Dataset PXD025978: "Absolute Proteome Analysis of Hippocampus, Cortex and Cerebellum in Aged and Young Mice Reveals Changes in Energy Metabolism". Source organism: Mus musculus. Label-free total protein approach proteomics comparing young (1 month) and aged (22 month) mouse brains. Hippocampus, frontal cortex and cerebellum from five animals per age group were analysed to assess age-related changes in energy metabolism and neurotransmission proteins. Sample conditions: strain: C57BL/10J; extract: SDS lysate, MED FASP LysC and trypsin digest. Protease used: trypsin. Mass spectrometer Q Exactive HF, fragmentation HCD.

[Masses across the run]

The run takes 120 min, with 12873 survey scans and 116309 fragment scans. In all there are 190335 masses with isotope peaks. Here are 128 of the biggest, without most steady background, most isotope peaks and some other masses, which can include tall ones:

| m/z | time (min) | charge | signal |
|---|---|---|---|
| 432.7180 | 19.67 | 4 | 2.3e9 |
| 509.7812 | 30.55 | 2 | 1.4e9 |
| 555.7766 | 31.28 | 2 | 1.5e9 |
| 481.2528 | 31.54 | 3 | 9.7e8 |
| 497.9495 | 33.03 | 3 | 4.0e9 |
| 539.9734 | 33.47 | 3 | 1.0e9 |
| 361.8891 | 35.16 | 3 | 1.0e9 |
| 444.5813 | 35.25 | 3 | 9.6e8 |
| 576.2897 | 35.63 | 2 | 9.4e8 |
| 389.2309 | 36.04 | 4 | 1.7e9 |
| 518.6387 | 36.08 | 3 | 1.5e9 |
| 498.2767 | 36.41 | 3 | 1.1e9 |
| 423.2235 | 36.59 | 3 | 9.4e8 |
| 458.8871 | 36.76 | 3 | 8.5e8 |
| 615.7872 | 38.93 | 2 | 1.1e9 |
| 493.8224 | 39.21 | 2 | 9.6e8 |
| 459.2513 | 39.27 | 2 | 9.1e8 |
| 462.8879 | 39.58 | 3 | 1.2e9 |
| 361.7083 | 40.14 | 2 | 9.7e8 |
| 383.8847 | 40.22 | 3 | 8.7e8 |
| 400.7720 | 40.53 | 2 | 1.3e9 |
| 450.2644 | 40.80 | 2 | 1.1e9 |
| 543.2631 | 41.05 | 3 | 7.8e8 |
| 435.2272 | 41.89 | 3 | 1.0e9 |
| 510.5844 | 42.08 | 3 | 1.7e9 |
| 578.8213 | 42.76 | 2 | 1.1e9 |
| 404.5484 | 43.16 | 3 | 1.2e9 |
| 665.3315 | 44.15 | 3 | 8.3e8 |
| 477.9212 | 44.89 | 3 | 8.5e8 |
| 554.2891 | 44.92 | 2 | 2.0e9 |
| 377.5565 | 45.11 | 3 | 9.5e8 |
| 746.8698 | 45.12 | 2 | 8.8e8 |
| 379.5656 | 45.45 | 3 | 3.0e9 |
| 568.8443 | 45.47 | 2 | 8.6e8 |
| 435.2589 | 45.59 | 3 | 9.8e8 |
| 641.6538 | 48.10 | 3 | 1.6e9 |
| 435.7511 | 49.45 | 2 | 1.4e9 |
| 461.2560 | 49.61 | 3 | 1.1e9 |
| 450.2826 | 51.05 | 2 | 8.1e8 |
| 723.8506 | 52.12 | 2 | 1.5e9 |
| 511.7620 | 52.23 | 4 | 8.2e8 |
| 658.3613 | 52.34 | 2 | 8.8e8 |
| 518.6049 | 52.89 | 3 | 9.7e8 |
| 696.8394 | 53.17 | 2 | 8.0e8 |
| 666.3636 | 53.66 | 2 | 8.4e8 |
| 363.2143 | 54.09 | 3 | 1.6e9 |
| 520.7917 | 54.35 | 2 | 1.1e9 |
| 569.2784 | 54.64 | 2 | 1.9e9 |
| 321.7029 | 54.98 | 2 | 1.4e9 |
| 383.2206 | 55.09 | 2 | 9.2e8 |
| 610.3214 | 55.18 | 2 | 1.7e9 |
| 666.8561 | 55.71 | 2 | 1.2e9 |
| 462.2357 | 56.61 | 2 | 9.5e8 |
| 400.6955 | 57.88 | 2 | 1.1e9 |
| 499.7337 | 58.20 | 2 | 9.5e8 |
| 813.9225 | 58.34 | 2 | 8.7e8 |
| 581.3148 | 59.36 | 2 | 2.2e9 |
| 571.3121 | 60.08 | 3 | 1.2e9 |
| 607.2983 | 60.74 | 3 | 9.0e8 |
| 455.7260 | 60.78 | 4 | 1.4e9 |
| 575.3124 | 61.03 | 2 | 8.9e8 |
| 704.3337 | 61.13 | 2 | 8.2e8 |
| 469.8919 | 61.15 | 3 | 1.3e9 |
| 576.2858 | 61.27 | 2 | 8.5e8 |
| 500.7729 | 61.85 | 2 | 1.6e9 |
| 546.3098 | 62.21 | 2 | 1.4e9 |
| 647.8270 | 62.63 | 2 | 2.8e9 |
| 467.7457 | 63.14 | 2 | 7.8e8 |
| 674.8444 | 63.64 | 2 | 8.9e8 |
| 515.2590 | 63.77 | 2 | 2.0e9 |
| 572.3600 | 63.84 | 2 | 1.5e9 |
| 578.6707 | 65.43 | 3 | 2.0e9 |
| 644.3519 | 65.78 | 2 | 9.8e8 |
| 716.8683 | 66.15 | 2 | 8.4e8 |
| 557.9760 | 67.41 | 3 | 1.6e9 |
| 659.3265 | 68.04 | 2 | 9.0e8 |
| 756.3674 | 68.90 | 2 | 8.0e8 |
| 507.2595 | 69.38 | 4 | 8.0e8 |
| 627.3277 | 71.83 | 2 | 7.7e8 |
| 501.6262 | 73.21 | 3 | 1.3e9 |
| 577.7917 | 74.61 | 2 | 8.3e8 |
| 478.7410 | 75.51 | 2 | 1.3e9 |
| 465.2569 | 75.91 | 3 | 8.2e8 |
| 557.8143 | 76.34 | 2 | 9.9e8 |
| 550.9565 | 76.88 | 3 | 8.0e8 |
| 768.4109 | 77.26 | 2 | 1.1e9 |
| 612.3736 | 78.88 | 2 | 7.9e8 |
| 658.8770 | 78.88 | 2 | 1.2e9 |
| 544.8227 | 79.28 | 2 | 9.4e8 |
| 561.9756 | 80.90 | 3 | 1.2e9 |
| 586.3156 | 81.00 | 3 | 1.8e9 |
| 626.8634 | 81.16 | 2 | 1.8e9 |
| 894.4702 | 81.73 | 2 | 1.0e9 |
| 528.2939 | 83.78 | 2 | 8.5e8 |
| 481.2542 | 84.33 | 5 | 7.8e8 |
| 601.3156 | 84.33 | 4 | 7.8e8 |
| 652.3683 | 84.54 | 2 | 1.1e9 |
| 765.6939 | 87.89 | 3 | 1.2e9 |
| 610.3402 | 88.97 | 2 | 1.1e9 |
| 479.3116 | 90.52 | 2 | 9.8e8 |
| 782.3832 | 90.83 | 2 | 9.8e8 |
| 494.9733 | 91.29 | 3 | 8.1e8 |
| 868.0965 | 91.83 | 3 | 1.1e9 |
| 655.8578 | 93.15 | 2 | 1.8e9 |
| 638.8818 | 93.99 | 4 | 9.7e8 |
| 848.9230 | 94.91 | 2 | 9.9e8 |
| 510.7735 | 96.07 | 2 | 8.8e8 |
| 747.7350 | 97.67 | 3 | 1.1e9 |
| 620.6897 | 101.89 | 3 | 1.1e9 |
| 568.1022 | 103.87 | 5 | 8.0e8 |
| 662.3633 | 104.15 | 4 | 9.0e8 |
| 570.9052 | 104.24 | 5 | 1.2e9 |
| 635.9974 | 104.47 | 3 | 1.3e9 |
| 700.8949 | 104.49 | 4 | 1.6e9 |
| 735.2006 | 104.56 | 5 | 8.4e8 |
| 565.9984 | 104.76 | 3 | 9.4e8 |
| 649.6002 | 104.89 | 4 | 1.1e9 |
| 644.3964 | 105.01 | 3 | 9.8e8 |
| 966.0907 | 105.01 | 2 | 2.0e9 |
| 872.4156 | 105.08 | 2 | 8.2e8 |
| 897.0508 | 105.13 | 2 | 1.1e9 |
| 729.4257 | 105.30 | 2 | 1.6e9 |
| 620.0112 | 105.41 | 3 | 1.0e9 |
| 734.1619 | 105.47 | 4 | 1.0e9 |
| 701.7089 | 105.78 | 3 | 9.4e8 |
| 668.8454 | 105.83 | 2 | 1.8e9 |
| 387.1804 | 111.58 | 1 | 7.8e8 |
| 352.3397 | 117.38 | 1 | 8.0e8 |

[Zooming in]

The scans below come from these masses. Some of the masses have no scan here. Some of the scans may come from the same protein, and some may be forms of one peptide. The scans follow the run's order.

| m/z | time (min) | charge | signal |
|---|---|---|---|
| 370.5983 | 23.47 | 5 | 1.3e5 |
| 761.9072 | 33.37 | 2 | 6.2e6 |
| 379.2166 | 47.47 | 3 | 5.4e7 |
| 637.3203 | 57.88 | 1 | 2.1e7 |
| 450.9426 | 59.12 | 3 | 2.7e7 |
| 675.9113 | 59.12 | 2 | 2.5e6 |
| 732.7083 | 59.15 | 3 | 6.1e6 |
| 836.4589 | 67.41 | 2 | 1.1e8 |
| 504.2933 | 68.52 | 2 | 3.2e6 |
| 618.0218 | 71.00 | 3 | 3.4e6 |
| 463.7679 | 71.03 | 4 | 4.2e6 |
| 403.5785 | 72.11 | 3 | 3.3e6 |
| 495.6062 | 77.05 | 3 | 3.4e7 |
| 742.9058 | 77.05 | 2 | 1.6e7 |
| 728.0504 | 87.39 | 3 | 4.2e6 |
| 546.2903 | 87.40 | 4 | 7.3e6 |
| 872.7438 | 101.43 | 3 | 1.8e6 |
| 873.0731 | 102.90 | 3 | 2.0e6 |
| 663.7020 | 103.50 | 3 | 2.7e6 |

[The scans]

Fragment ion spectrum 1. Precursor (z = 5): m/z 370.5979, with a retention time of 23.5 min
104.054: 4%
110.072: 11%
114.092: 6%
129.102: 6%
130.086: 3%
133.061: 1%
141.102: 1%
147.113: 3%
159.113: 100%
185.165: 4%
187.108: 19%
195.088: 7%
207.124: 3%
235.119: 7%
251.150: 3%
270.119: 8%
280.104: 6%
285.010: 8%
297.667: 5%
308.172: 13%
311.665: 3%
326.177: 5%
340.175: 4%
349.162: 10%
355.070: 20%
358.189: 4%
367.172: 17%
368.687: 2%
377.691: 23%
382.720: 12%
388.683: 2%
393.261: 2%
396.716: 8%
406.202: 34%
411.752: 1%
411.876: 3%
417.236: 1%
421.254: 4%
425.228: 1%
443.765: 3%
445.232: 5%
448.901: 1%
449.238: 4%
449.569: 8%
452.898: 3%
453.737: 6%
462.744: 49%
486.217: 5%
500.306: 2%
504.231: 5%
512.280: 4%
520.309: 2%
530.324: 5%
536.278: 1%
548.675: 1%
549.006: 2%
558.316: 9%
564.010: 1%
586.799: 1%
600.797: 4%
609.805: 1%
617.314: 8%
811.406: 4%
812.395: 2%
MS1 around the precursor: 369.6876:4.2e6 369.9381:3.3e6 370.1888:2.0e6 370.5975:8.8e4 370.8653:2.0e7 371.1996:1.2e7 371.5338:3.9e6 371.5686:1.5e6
Best candidate: not identified

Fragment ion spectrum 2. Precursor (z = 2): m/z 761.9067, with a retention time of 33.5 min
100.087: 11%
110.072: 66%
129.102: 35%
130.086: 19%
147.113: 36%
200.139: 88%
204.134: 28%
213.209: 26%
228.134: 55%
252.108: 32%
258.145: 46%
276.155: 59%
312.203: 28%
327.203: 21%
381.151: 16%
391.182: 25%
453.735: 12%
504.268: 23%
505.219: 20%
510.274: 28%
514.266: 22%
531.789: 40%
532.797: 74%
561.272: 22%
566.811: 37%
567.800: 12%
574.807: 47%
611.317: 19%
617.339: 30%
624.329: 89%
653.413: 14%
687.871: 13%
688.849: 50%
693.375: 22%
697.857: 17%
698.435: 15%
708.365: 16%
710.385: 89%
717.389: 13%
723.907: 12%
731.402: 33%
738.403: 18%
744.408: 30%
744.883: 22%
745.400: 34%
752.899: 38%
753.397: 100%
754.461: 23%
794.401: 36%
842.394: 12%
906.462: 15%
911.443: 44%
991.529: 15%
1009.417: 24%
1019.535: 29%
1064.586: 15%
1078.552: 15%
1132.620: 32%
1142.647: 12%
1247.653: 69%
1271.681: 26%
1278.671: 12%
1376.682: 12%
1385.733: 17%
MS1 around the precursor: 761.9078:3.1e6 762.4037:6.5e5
Best candidate: HNEIRQQILDEK
Certainty: confident
Not ruled out: none
Annotation: 110.07 [H immonium]; 129.10 [y1-H2O]; 130.09 [y1-NH3]; 147.11 [y1]; 252.11 [b2]; 258.15 [y2-H2O]; 276.16 [y2]; 381.15 [b3]; 391.18 [y3]; 453.74 [b7++]; 504.27 [y4]; 510.27 [b8++]; 566.81 [b9++]; 617.34 [y5]; 624.33 [b10++]; 688.85 [b11++]; 693.38 [y11++]; 745.40 [y6]; 752.90 [p-H2O++]; 753.40 [p-NH3++]; 906.46 [b7]; 1019.54 [b8]; 1132.62 [b9]; 1142.65 [y9]; 1247.65 [b10]; 1271.68 [y10]; 1376.68 [b11]; 1385.73 [y11]

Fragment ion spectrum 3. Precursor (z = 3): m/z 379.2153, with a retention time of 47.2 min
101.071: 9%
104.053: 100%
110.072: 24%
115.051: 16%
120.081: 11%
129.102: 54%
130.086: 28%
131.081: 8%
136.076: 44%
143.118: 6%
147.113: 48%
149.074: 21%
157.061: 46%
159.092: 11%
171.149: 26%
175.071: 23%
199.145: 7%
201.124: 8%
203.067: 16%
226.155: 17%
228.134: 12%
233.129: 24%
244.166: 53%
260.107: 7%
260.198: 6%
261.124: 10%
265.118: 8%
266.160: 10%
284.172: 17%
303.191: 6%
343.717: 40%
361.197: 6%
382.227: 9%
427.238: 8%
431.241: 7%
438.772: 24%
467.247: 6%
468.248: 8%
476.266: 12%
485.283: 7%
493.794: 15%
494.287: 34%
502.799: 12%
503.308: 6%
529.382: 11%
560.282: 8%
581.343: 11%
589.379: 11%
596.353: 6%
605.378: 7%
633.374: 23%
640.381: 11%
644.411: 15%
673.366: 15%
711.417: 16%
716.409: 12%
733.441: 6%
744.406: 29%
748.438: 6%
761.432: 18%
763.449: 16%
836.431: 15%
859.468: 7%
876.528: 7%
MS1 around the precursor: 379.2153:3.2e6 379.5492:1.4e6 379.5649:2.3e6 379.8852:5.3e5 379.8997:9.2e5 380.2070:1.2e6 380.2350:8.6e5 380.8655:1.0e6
Best candidate: MQLSRIYPK
Certainty: confident
Not ruled out: none
Annotation: 101.07 [Q immonium]; 104.05 [M immonium]; 129.10 [y1-H2O]; 130.09 [y1-NH3]; 136.08 [Y immonium]; 147.11 [y1]; 226.16 [y2-H2O]; 244.17 [y2]; 260.11 [b2]; 382.23 [y6++]; 438.77 [y7++]; 485.28 [int(QLSR)]; 493.79 [y8-H2O++]; 494.29 [y8-NH3++]; 502.80 [y8++]; 763.45 [y6]; 876.53 [y7]

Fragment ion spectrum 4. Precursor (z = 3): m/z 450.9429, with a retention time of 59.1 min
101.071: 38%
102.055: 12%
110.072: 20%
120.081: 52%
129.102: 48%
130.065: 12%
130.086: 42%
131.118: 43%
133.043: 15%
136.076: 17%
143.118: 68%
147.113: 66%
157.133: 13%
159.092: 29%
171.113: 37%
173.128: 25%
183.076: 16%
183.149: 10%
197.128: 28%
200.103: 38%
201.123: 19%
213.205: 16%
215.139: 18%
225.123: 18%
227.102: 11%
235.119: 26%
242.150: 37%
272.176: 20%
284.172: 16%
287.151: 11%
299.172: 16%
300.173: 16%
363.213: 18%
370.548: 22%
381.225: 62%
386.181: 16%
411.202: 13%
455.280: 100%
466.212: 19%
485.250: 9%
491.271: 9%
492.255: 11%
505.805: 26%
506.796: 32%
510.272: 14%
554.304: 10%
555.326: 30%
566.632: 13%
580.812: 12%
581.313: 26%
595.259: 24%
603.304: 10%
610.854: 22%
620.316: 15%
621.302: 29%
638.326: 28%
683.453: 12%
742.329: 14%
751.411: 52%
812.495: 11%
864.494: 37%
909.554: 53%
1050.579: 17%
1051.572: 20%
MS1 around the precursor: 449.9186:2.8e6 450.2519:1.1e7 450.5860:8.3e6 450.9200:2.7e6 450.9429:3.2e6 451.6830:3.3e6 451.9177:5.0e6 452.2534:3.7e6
Best candidate: LQVTPEGRIPLK
Certainty: confident
Not ruled out: none
Annotation: 101.07 [Q immonium]; 102.06 [E immonium]; 129.10 [y1-H2O]; 130.09 [y1-NH3]; 147.11 [y1]; 225.12 [b2-NH3]; 242.15 [b2]; 455.28 [y8++]; 505.81 [y9++]; 610.85 [y11-NH3++]; 683.45 [y6]; 812.50 [y7]; 909.55 [y8]
Probable second peptide in the scan: VAQWLIQEPHK, charge 3, m/z 450.25; its peaks: 171.11 [b2]; 284.17 [y2]; 299.17 [b3]; 381.23 [y3]; 485.25 [b4]; 638.33 [y5]; 751.41 [y6]; 864.49 [y7]; 1050.58 [y8]

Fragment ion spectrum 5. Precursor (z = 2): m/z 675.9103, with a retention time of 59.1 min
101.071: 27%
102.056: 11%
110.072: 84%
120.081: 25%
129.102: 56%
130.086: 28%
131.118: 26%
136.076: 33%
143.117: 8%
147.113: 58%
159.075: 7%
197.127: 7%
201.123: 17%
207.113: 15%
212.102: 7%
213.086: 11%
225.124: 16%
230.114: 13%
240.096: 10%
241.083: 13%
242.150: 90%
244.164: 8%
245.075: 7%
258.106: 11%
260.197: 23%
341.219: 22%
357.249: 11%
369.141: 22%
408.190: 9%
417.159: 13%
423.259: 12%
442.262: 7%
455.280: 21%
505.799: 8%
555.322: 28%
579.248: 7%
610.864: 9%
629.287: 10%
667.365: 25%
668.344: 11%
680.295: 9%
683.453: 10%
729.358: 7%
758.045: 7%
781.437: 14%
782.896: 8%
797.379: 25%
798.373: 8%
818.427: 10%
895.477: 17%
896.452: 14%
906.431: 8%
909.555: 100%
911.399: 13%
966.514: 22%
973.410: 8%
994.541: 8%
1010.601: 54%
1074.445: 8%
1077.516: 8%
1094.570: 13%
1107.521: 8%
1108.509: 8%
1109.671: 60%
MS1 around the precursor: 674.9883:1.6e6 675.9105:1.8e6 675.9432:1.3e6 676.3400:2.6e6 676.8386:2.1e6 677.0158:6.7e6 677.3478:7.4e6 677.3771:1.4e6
The same neutral mass as scan 4, in a different charge state and at about the same time. Shared peaks include scan 4's b2, y1, y6, y8, y8++ and y9++.
Best candidate: LQVTPEGRIPLK
Certainty: confident
Not ruled out: none
Annotation: 101.07 [Q immonium]; 102.06 [E immonium]; 129.10 [y1-H2O]; 130.09 [y1-NH3]; 147.11 [y1]; 201.12 [int(VT)]; 225.12 [b2-NH3]; 242.15 [b2]; 260.20 [y2]; 341.22 [b3]; 357.25 [y3]; 442.26 [b4]; 455.28 [y8++]; 505.80 [y9++]; 683.45 [y6]; 909.56 [y8]; 1010.60 [y9]; 1109.67 [y10]

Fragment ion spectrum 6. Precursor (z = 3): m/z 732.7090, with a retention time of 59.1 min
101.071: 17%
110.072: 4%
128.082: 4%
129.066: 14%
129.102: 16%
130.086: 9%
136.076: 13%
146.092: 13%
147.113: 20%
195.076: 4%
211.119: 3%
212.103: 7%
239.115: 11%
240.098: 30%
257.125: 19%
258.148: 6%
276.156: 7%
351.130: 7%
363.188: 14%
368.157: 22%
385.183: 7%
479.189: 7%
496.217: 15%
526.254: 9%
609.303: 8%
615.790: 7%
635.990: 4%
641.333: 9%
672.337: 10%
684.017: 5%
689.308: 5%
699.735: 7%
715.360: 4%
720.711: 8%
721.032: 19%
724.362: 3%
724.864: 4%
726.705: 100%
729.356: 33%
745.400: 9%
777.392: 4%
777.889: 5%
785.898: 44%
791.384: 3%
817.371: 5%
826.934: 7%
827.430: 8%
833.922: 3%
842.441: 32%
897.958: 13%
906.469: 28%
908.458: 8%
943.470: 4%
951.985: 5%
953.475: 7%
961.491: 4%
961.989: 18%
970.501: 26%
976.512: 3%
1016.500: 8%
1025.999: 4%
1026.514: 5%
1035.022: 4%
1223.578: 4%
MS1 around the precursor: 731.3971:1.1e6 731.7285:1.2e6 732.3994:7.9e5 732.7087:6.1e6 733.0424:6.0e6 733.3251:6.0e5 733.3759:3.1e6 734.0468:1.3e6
Best candidate: QQQQLLNLRQEQYYSEK
Certainty: confident
Not ruled out: none
Annotation: 101.07 [a1]; 129.10 [y1-H2O]; 130.09 [y1-NH3]; 136.08 [Y immonium]; 147.11 [y1]; 239.12 [b2-H2O]; 240.10 [b2-NH3]; 257.13 [b2]; 258.15 [y2-H2O]; 276.16 [y2]; 363.19 [y3]; 368.16 [b3-NH3]; 385.18 [b3]; 496.22 [b4-NH3]; 526.25 [y4]; 609.30 [b5-NH3]; 615.79 [y9++]; 672.34 [y10++]; 689.31 [y5]; 726.71 [p-H2O+++]; 729.36 [y11++]; 745.40 [b12-H2O++]; 777.39 [y12-NH3++]; 777.89 [y12-NH3++ 13C]; 785.90 [y12++]; 817.37 [y6]; 826.93 [b13-H2O++]; 827.43 [b13-NH3++]; 833.92 [y13-NH3++]; 842.44 [y13++]; 897.96 [y14-NH3++]; 906.47 [y14++]; 908.46 [b14-H2O++]; 951.99 [b15-H2O++]; 961.49 [y15-H2O++]; 961.99 [y15-NH3++]; 970.50 [y15++]; 1016.50 [b16-H2O++]

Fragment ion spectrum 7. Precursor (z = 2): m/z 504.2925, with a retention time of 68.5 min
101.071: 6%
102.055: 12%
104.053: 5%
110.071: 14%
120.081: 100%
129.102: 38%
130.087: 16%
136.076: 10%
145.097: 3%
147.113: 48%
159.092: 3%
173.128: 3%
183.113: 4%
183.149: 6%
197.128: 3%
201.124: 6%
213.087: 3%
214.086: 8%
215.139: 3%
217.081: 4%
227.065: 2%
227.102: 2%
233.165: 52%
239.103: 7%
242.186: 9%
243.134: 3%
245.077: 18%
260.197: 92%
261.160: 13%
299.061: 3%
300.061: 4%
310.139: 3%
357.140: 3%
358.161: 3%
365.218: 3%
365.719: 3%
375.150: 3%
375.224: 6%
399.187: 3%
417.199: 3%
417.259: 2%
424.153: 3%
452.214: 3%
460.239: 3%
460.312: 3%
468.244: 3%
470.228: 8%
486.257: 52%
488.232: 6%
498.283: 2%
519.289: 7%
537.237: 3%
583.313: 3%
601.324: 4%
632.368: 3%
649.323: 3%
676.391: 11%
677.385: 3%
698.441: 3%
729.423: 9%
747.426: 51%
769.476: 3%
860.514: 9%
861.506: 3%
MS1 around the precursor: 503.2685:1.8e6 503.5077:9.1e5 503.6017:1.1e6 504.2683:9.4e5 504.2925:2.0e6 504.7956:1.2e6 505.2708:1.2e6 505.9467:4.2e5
Best candidate: FLASESLIK
Certainty: confident
Not ruled out: none
Annotation: 102.06 [E immonium]; 120.08 [F immonium]; 129.10 [y1-H2O]; 130.09 [y1-NH3]; 147.11 [y1]; 173.13 [int(SL-CO)]; 183.11 [int(SL-H2O)]; 201.12 [int(SL)]; 217.08 [int(SE)]; 233.17 [a2]; 242.19 [y2-H2O]; 260.20 [y2]; 261.16 [b2]; 375.15 [int(ASES)]; 417.20 [int(SESL)]; 460.31 [y4]; 676.39 [y6]; 747.43 [y7]; 860.51 [y8]

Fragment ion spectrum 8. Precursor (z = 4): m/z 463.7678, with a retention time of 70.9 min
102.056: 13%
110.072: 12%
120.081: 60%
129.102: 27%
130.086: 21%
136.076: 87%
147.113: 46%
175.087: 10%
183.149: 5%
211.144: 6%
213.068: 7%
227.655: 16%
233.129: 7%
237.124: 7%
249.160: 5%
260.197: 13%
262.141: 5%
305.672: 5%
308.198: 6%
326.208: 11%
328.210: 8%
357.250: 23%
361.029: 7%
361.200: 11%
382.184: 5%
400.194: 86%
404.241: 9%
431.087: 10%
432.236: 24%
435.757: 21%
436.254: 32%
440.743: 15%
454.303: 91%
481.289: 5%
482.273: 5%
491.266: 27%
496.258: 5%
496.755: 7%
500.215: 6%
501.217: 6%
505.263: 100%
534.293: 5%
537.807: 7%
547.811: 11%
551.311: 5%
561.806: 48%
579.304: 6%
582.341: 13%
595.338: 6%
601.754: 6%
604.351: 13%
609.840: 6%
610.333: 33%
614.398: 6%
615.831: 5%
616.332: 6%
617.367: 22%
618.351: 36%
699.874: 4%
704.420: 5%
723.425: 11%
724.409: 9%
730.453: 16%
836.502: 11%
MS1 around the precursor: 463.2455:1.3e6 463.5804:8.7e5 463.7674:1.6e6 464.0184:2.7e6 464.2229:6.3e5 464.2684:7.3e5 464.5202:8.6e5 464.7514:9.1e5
Best candidate: QRDPRLNEILYPPLK
Certainty: confident
Not ruled out: none
Annotation: 102.06 [E immonium]; 129.10 [y1-H2O]; 130.09 [y1-NH3]; 136.08 [Y immonium]; 147.11 [y1]; 183.15 [int(PL-CO)]; 211.14 [int(PL)]; 227.66 [y4++]; 260.20 [y2]; 308.20 [int(PPL)]; 357.25 [y3]; 382.18 [b3-H2O]; 400.19 [b3]; 440.74 [b7++]; 454.30 [y4]; 481.29 [int(PRLN)]; 482.27 [int(DPRL)]; 496.26 [b8-H2O++]; 496.76 [b8-NH3++]; 505.26 [b8++]; 561.81 [b9++]; 609.84 [b10-NH3++]; 610.33 [int(PRLNE)]; 617.37 [y5]; 618.35 [b10++]; 699.87 [b11++]; 730.45 [y6]

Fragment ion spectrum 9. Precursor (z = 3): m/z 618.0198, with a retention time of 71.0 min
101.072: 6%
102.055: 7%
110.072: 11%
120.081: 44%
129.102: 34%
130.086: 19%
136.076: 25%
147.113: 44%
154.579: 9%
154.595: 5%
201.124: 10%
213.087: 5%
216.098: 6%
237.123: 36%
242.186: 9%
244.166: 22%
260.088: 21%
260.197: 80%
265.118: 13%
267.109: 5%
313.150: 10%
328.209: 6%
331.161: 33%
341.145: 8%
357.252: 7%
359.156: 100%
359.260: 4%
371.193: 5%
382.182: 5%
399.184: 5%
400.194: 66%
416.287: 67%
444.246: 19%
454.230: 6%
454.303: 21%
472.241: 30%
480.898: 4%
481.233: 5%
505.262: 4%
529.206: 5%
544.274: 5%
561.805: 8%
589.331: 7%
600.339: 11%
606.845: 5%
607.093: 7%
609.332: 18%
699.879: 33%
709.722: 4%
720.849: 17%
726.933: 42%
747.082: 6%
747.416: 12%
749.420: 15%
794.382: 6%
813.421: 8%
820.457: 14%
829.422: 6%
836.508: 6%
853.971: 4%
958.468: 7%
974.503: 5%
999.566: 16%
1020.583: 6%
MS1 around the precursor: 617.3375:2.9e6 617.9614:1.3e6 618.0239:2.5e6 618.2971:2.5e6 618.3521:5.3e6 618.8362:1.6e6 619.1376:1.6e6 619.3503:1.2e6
Same neutral mass as scan 8, at another charge and at about the same time. Recurring here: that scan's b3, b8++, b9++, b11++, y1, y2, y3 and y4.
Best candidate: QRDPRLNEILYPPLK
Certainty: confident
Not ruled out: none
Annotation: 101.07 [a1]; 102.06 [E immonium]; 129.10 [y1-H2O]; 130.09 [y1-NH3]; 136.08 [Y immonium]; 147.11 [y1]; 242.19 [y2-H2O]; 260.20 [y2]; 357.25 [y3]; 382.18 [b3-H2O]; 400.19 [b3]; 454.30 [y4]; 505.26 [b8++]; 561.81 [b9++]; 600.34 [y5-NH3]; 699.88 [b11++]; 726.93 [y12++]

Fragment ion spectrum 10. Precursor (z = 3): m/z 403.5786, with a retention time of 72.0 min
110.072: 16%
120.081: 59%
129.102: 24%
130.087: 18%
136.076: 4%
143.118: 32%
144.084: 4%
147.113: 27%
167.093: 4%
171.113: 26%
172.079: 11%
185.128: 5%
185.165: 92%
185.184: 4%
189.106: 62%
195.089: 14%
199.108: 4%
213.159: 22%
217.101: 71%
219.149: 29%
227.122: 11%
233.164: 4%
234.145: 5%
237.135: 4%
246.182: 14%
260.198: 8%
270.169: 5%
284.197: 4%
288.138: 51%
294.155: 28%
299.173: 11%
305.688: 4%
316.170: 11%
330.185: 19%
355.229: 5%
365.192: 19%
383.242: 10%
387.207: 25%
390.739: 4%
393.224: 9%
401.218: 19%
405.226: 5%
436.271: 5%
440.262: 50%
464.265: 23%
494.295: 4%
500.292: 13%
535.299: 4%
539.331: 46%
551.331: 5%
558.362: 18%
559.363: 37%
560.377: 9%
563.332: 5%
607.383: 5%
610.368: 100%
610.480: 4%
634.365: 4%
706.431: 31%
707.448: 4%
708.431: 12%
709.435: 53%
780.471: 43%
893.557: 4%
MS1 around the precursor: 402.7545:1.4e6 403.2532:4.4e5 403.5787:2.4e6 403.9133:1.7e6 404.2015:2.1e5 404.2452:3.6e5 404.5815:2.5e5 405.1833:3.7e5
Best candidate: VLCLAVAVGHVK
Certainty: confident
Not ruled out: none
Annotation: 110.07 [H immonium]; 129.10 [y1-H2O]; 130.09 [y1-NH3]; 143.12 [int(AV-CO)]; 147.11 [y1]; 167.09 [int(GH-CO)]; 171.11 [int(AV)]; 185.13 [int(LA)]; 185.17 [a2]; 189.11 [int(LC-CO)]; 195.09 [int(GH)]; 213.16 [b2]; 217.10 [int(LC)]; 237.14 [int(HV)]; 246.18 [y2]; 270.17 [y5++]; 284.20 [int(LAV)]; 288.14 [int(CLA)]; 294.16 [int(VGH)]; 305.69 [y6++]; 316.17 [b3]; 330.19 [int(LCL)]; 365.19 [int(AVGH)]; 383.24 [y3]; 387.21 [int(CLAV)]; 390.74 [y8++]; 393.22 [int(VGHV)]; 440.26 [y4]; 500.29 [b5]; 539.33 [y5]; 610.37 [y6]; 709.44 [y7]; 780.47 [y8]; 893.56 [y9]

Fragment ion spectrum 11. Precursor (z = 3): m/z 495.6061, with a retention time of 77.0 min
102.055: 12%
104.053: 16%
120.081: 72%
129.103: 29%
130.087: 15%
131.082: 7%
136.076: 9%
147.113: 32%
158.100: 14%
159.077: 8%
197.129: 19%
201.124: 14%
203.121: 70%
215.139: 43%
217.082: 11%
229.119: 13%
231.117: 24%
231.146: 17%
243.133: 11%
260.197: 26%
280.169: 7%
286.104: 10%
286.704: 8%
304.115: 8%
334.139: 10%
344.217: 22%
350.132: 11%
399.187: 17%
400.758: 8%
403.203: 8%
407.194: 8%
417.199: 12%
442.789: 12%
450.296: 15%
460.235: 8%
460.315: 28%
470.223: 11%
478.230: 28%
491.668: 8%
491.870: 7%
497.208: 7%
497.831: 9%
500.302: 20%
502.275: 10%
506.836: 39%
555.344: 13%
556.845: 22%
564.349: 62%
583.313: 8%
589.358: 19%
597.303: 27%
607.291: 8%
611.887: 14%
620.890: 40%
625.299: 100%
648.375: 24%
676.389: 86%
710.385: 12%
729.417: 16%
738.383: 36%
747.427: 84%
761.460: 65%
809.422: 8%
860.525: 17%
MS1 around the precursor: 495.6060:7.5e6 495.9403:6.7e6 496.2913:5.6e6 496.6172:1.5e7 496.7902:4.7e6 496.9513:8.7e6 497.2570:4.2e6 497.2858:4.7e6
Relative to scan 7, this peptide measures about 477.23 Da heavier. The peaks in common include scan 7's y1, y2, y4, y6 and y7. Shifted by that mass: that scan's b2 to 738.38 (b6 here).
Best candidate: KYDAFLASESLIK
Certainty: confident
Not ruled out: none
Annotation: 102.06 [E immonium]; 120.08 [F immonium]; 129.10 [y1-H2O]; 130.09 [y1-NH3]; 131.08 [int(AS-CO)]; 136.08 [Y immonium]; 147.11 [y1]; 159.08 [int(AS)]; 201.12 [int(SL)]; 217.08 [int(SE)]; 260.20 [y2]; 286.10 [int(SES-H2O)]; 304.12 [int(SES)]; 334.14 [int(DAF)]; 407.19 [b3]; 417.20 [int(SESL)]; 460.32 [y4]; 478.23 [b4]; 589.36 [y5]; 597.30 [a5]; 607.29 [b5-H2O]; 625.30 [b5]; 676.39 [y6]; 710.39 [a6]; 729.42 [y7-H2O]; 738.38 [b6]; 747.43 [y7]; 809.42 [b7]

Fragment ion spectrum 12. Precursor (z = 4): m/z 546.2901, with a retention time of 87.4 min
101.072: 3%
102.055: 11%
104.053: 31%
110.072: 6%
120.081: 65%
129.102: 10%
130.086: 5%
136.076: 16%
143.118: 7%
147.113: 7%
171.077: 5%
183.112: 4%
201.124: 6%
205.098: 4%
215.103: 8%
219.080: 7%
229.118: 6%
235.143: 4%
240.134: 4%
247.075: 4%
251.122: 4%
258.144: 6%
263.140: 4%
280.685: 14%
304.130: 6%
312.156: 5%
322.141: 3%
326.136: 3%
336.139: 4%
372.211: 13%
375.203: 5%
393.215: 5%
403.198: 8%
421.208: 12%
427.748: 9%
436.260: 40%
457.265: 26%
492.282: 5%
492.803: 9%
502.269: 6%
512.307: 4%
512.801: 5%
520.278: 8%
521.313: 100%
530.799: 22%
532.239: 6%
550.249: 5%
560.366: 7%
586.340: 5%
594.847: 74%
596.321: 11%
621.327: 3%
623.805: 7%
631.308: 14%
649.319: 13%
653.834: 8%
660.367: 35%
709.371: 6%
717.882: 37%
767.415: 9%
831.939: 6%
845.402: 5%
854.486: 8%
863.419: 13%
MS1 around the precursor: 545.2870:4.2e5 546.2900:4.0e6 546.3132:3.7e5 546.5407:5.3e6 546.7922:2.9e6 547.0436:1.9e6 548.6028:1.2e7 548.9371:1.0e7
Best candidate: VGTYVEVDMFGLPVDTRRK
Certainty: confident
Not ruled out: none
Annotation: 102.06 [E immonium]; 104.05 [M immonium]; 120.08 [F immonium]; 129.10 [a2]; 130.09 [y1-NH3]; 136.08 [Y immonium]; 147.11 [y1]; 201.12 [int(VE-CO)]; 205.10 [int(FG)]; 215.10 [int(VD)]; 219.08 [int(DM-CO)]; 229.12 [int(VE)]; 235.14 [int(YV-CO)]; 240.13 [b3-H2O]; 247.08 [int(DM)]; 258.14 [b3]; 263.14 [int(YV)]; 280.69 [y4++]; 304.13 [int(GTY-H2O)]; 312.16 [int(PVD)]; 322.14 [int(GTY)]; 336.14 [int(MFG)]; 393.22 [a4]; 403.20 [b4-H2O]; 421.21 [b4]; 427.75 [y7-NH3++]; 436.26 [y7++]; 492.28 [a5]; 492.80 [y8++]; 502.27 [b5-H2O]; 512.31 [y9-H2O++]; 512.80 [y9-NH3++]; 520.28 [b5]; 521.31 [y9++]; 560.37 [y4]; 594.85 [y10++]; 621.33 [a6]; 631.31 [b6-H2O]; 649.32 [b6]; 660.37 [y11++]; 709.37 [y12-NH3++]; 717.88 [y12++]; 767.42 [y13++]; 831.94 [y14++]; 845.40 [b8-H2O]; 854.49 [y7-NH3]; 863.42 [b8]

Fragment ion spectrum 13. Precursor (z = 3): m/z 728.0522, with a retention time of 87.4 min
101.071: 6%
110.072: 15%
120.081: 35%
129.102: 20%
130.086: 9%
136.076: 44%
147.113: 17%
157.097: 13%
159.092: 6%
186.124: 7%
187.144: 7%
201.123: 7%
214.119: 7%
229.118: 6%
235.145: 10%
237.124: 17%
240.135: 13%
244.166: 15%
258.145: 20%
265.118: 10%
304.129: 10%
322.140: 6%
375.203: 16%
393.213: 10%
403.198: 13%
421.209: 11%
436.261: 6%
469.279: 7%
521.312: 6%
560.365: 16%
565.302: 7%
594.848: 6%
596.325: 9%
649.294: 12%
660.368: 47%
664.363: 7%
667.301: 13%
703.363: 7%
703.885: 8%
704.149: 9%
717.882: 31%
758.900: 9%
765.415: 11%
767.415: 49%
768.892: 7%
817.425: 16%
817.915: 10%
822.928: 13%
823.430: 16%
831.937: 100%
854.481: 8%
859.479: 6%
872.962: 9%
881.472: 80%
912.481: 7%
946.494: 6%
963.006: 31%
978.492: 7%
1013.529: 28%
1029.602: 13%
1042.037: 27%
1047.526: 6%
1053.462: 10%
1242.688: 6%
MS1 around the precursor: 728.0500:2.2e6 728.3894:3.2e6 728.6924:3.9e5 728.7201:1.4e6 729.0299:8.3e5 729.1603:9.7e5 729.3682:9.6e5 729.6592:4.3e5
The same neutral mass as scan 12, in a different charge state and at about the same time. Shared peaks include that scan's y4, y7++, y9++, y10++, y11++, y12++, y13++ and y14++.
Best candidate: VGTYVEVDMFGLPVDTRRK
Certainty: confident
Not ruled out: none
Annotation: 120.08 [F immonium]; 129.10 [a2]; 130.09 [y1-NH3]; 136.08 [Y immonium]; 147.11 [y1]; 157.10 [b2]; 201.12 [int(VE-CO)]; 229.12 [int(VE)]; 237.12 [int(TY-CO)]; 240.14 [b3-H2O]; 258.15 [b3]; 265.12 [int(TY)]; 304.13 [int(GTY-H2O)]; 322.14 [int(GTY)]; 393.21 [a4]; 403.20 [b4-H2O]; 421.21 [b4]; 436.26 [y7++]; 521.31 [y9++]; 560.37 [y4]; 594.85 [y10++]; 660.37 [y11++]; 717.88 [y12++]; 758.90 [y13-NH3++]; 767.42 [y13++]; 822.93 [y14-H2O++]; 823.43 [y14-NH3++]; 831.94 [y14++]; 854.48 [y7-NH3]; 872.96 [y15-NH3++]; 881.47 [y15++]; 963.01 [y16++]; 1013.53 [y17++]; 1042.04 [y18++]

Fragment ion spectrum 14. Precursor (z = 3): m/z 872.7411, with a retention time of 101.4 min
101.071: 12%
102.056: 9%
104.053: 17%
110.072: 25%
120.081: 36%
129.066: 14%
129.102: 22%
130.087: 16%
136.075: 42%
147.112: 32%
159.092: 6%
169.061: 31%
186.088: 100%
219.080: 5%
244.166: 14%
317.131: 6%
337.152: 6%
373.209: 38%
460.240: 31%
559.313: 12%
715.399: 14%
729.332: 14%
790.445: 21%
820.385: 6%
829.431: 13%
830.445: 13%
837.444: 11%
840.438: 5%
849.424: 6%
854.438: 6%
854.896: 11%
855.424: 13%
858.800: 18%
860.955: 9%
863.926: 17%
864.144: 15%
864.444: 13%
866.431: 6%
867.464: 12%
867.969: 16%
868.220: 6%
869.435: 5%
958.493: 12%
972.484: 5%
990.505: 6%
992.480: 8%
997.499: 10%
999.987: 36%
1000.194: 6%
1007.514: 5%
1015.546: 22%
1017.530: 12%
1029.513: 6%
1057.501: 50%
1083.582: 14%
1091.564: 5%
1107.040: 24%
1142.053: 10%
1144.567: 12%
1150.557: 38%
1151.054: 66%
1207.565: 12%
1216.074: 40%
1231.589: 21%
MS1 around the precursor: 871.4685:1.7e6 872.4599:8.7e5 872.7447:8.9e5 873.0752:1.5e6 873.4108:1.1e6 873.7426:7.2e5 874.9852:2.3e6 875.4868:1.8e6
Best candidate: GQMSVDGFMRYLSGEENGVVSPEK
Certainty: confident
Not ruled out: none
Annotation: 101.07 [Q immonium]; 102.06 [E immonium]; 104.05 [M immonium]; 120.08 [F immonium]; 129.10 [y1-H2O]; 130.09 [y1-NH3]; 136.08 [Y immonium]; 147.11 [y1]; 169.06 [b2-NH3]; 186.09 [b2]; 219.08 [int(MS)]; 317.13 [b3]; 373.21 [y3]; 460.24 [y4]; 559.31 [y5]; 715.40 [y7]; 829.43 [y8]; 958.49 [y9]; 999.99 [y18++]; 1057.50 [y19++]; 1107.04 [y20++]; 1142.05 [y21-NH3++]; 1144.57 [y11]; 1150.56 [y21++]; 1151.05 [y21++ 13C]; 1207.57 [y22-NH3++]; 1216.07 [y22++]; 1231.59 [y12]

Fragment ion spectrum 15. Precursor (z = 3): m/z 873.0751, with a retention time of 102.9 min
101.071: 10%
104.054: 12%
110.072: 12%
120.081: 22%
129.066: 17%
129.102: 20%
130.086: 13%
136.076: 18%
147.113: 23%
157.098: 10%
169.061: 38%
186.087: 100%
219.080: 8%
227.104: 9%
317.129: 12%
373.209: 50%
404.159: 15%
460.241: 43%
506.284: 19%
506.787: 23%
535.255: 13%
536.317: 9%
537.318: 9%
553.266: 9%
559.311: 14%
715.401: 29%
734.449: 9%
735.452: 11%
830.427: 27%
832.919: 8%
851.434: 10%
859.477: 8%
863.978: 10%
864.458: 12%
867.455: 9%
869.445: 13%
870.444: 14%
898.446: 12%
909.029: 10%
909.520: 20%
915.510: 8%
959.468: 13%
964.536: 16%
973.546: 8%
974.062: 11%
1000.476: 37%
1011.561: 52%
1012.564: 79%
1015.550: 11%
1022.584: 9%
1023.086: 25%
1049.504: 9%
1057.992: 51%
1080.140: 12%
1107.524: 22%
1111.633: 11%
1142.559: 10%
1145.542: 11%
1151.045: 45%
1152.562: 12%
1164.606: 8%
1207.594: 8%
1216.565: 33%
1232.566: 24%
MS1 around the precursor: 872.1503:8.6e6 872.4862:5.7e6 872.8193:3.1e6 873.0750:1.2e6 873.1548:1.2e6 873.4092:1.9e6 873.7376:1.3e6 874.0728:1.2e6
Compared with scan 14, the neutral mass is about 1.00 Da heavier. The peaks in common include that scan's b2, b3, y1, y3, y4, y5 and y7. Moved by the same mass, divided by the ion's charge: scan 14's y8 to 830.43, y12 to 1232.57, y18++ to 1000.48, y19++ to 1057.99, y20++ to 1107.52.
Best candidate: GQMSVDGFMRYLSGEEN(deam)GVVSPEK
Certainty: confident
Not ruled out: none
Annotation: 101.07 [Q immonium]; 104.05 [M immonium]; 120.08 [F immonium]; 129.10 [y1-H2O]; 130.09 [y1-NH3]; 136.08 [Y immonium]; 147.11 [y1]; 157.10 [int(GV)]; 169.06 [b2-NH3]; 186.09 [b2]; 219.08 [int(MS)]; 227.10 [int(PE)]; 317.13 [b3]; 373.21 [y3]; 404.16 [b4]; 460.24 [y4]; 559.31 [y5]; 715.40 [y7]; 830.43 [y8]; 832.92 [y15++]; 959.47 [y9]; 1000.48 [y18++]; 1057.99 [y19++]; 1107.52 [y20++]; 1145.54 [y11]; 1151.05 [y21++]; 1216.57 [y22++]; 1232.57 [y12]

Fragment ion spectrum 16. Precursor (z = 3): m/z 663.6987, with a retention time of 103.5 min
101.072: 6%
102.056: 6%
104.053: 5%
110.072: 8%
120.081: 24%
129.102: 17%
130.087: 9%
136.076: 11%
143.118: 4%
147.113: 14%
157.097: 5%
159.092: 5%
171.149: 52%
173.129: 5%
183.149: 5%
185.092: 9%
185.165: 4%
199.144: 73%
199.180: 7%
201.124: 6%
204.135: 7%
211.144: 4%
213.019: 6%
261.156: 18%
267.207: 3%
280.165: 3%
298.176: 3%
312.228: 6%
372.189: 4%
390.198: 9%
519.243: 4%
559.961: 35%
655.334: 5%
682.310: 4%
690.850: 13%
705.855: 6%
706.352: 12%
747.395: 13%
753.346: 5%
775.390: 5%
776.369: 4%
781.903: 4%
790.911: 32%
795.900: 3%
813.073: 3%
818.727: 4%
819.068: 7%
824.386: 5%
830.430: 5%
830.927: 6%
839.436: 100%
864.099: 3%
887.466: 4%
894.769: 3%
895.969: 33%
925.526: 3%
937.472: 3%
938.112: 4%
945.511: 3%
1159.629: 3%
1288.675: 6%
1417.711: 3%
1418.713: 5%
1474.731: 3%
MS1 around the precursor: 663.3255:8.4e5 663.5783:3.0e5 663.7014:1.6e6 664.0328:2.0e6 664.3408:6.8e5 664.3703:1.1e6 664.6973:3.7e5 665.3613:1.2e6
Best candidate: VVLPSLACLRIAAYEEGGK
Certainty: confident
Not ruled out: none
Annotation: 102.06 [E immonium]; 129.10 [y1-H2O]; 130.09 [y1-NH3]; 136.08 [Y immonium]; 147.11 [y1]; 157.10 [int(PS-CO)]; 171.15 [a2]; 173.13 [int(SL-CO)]; 183.15 [int(LP-CO)]; 185.09 [int(PS)]; 199.14 [b2]; 201.12 [int(SL)]; 204.14 [y2]; 211.14 [int(LP)]; 261.16 [y3]; 280.17 [int(LPS-H2O)]; 298.18 [int(LPS)]; 312.23 [b3]; 372.19 [y4-H2O]; 390.20 [y4]; 519.24 [y5]; 559.96 [y16+++]; 655.33 [y12++]; 682.31 [y6]; 690.85 [y13++]; 747.40 [y14++]; 753.35 [y7]; 781.90 [y15-H2O++]; 790.91 [y15++]; 824.39 [y8]; 830.43 [y16-H2O++]; 830.93 [y16-NH3++]; 839.44 [y16++]; 887.47 [y17-NH3++]; 895.97 [y17++]; 937.47 [y9]; 945.51 [y18++]

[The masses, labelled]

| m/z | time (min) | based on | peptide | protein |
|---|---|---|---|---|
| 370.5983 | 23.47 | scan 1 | unassigned | - |
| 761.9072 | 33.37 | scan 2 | HNEIRQQILDEK | Plcb1 |
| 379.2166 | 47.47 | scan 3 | MQLSRIYPK | Plcb1 |
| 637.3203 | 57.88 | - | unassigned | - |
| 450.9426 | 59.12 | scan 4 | LQVTPEGRIPLK | Plcb1 |
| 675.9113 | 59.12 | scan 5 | LQVTPEGRIPLK | Plcb1 |
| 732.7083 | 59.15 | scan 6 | QQQQLLNLRQEQYYSEK | Plcb1 |
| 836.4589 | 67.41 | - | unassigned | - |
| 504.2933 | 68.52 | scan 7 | FLASESLIK | Rpl10a |
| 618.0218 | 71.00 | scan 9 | QRDPRLNEILYPPLK | Plcb1 |
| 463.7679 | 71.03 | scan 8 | QRDPRLNEILYPPLK | Plcb1 |
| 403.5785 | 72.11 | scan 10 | VLCLAVAVGHVK | Rpl10a |
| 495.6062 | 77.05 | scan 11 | KYDAFLASESLIK | Rpl10a |
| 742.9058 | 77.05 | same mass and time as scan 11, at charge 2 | KYDAFLASESLIK | Rpl10a |
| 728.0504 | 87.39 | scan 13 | VGTYVEVDMFGLPVDTRRK | Plcb1 |
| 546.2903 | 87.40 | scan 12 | VGTYVEVDMFGLPVDTRRK | Plcb1 |
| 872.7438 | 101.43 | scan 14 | GQMSVDGFMRYLSGEENGVVSPEK | Plcb1 |
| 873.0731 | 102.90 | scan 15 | GQMSVDGFMRYLSGEEN(deam)GVVSPEK | Plcb1 |
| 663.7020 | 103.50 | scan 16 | VVLPSLACLRIAAYEEGGK | Plcb1 |

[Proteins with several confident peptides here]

- Scans 2, 3, 4, 5, 6, 8, 9, 12, 13, 14, 15 and 16: 8 peptides of 1-phosphatidylinositol 4,5-bisphosphate phosphodiesterase beta-1 (Plcb1, Q9Z1B3). These scans cover residues 161-172, 253-267, 288-311, 592-600, 693-711, 737-755, 1012-1028 and 1128-1139 of its 1216 residues.
- Scans 7, 10 and 11: 3 peptides of Large ribosomal subunit protein uL1 (Rpl10a, P53026). These scans cover residues 106-118 and 162-173 of its 217 residues.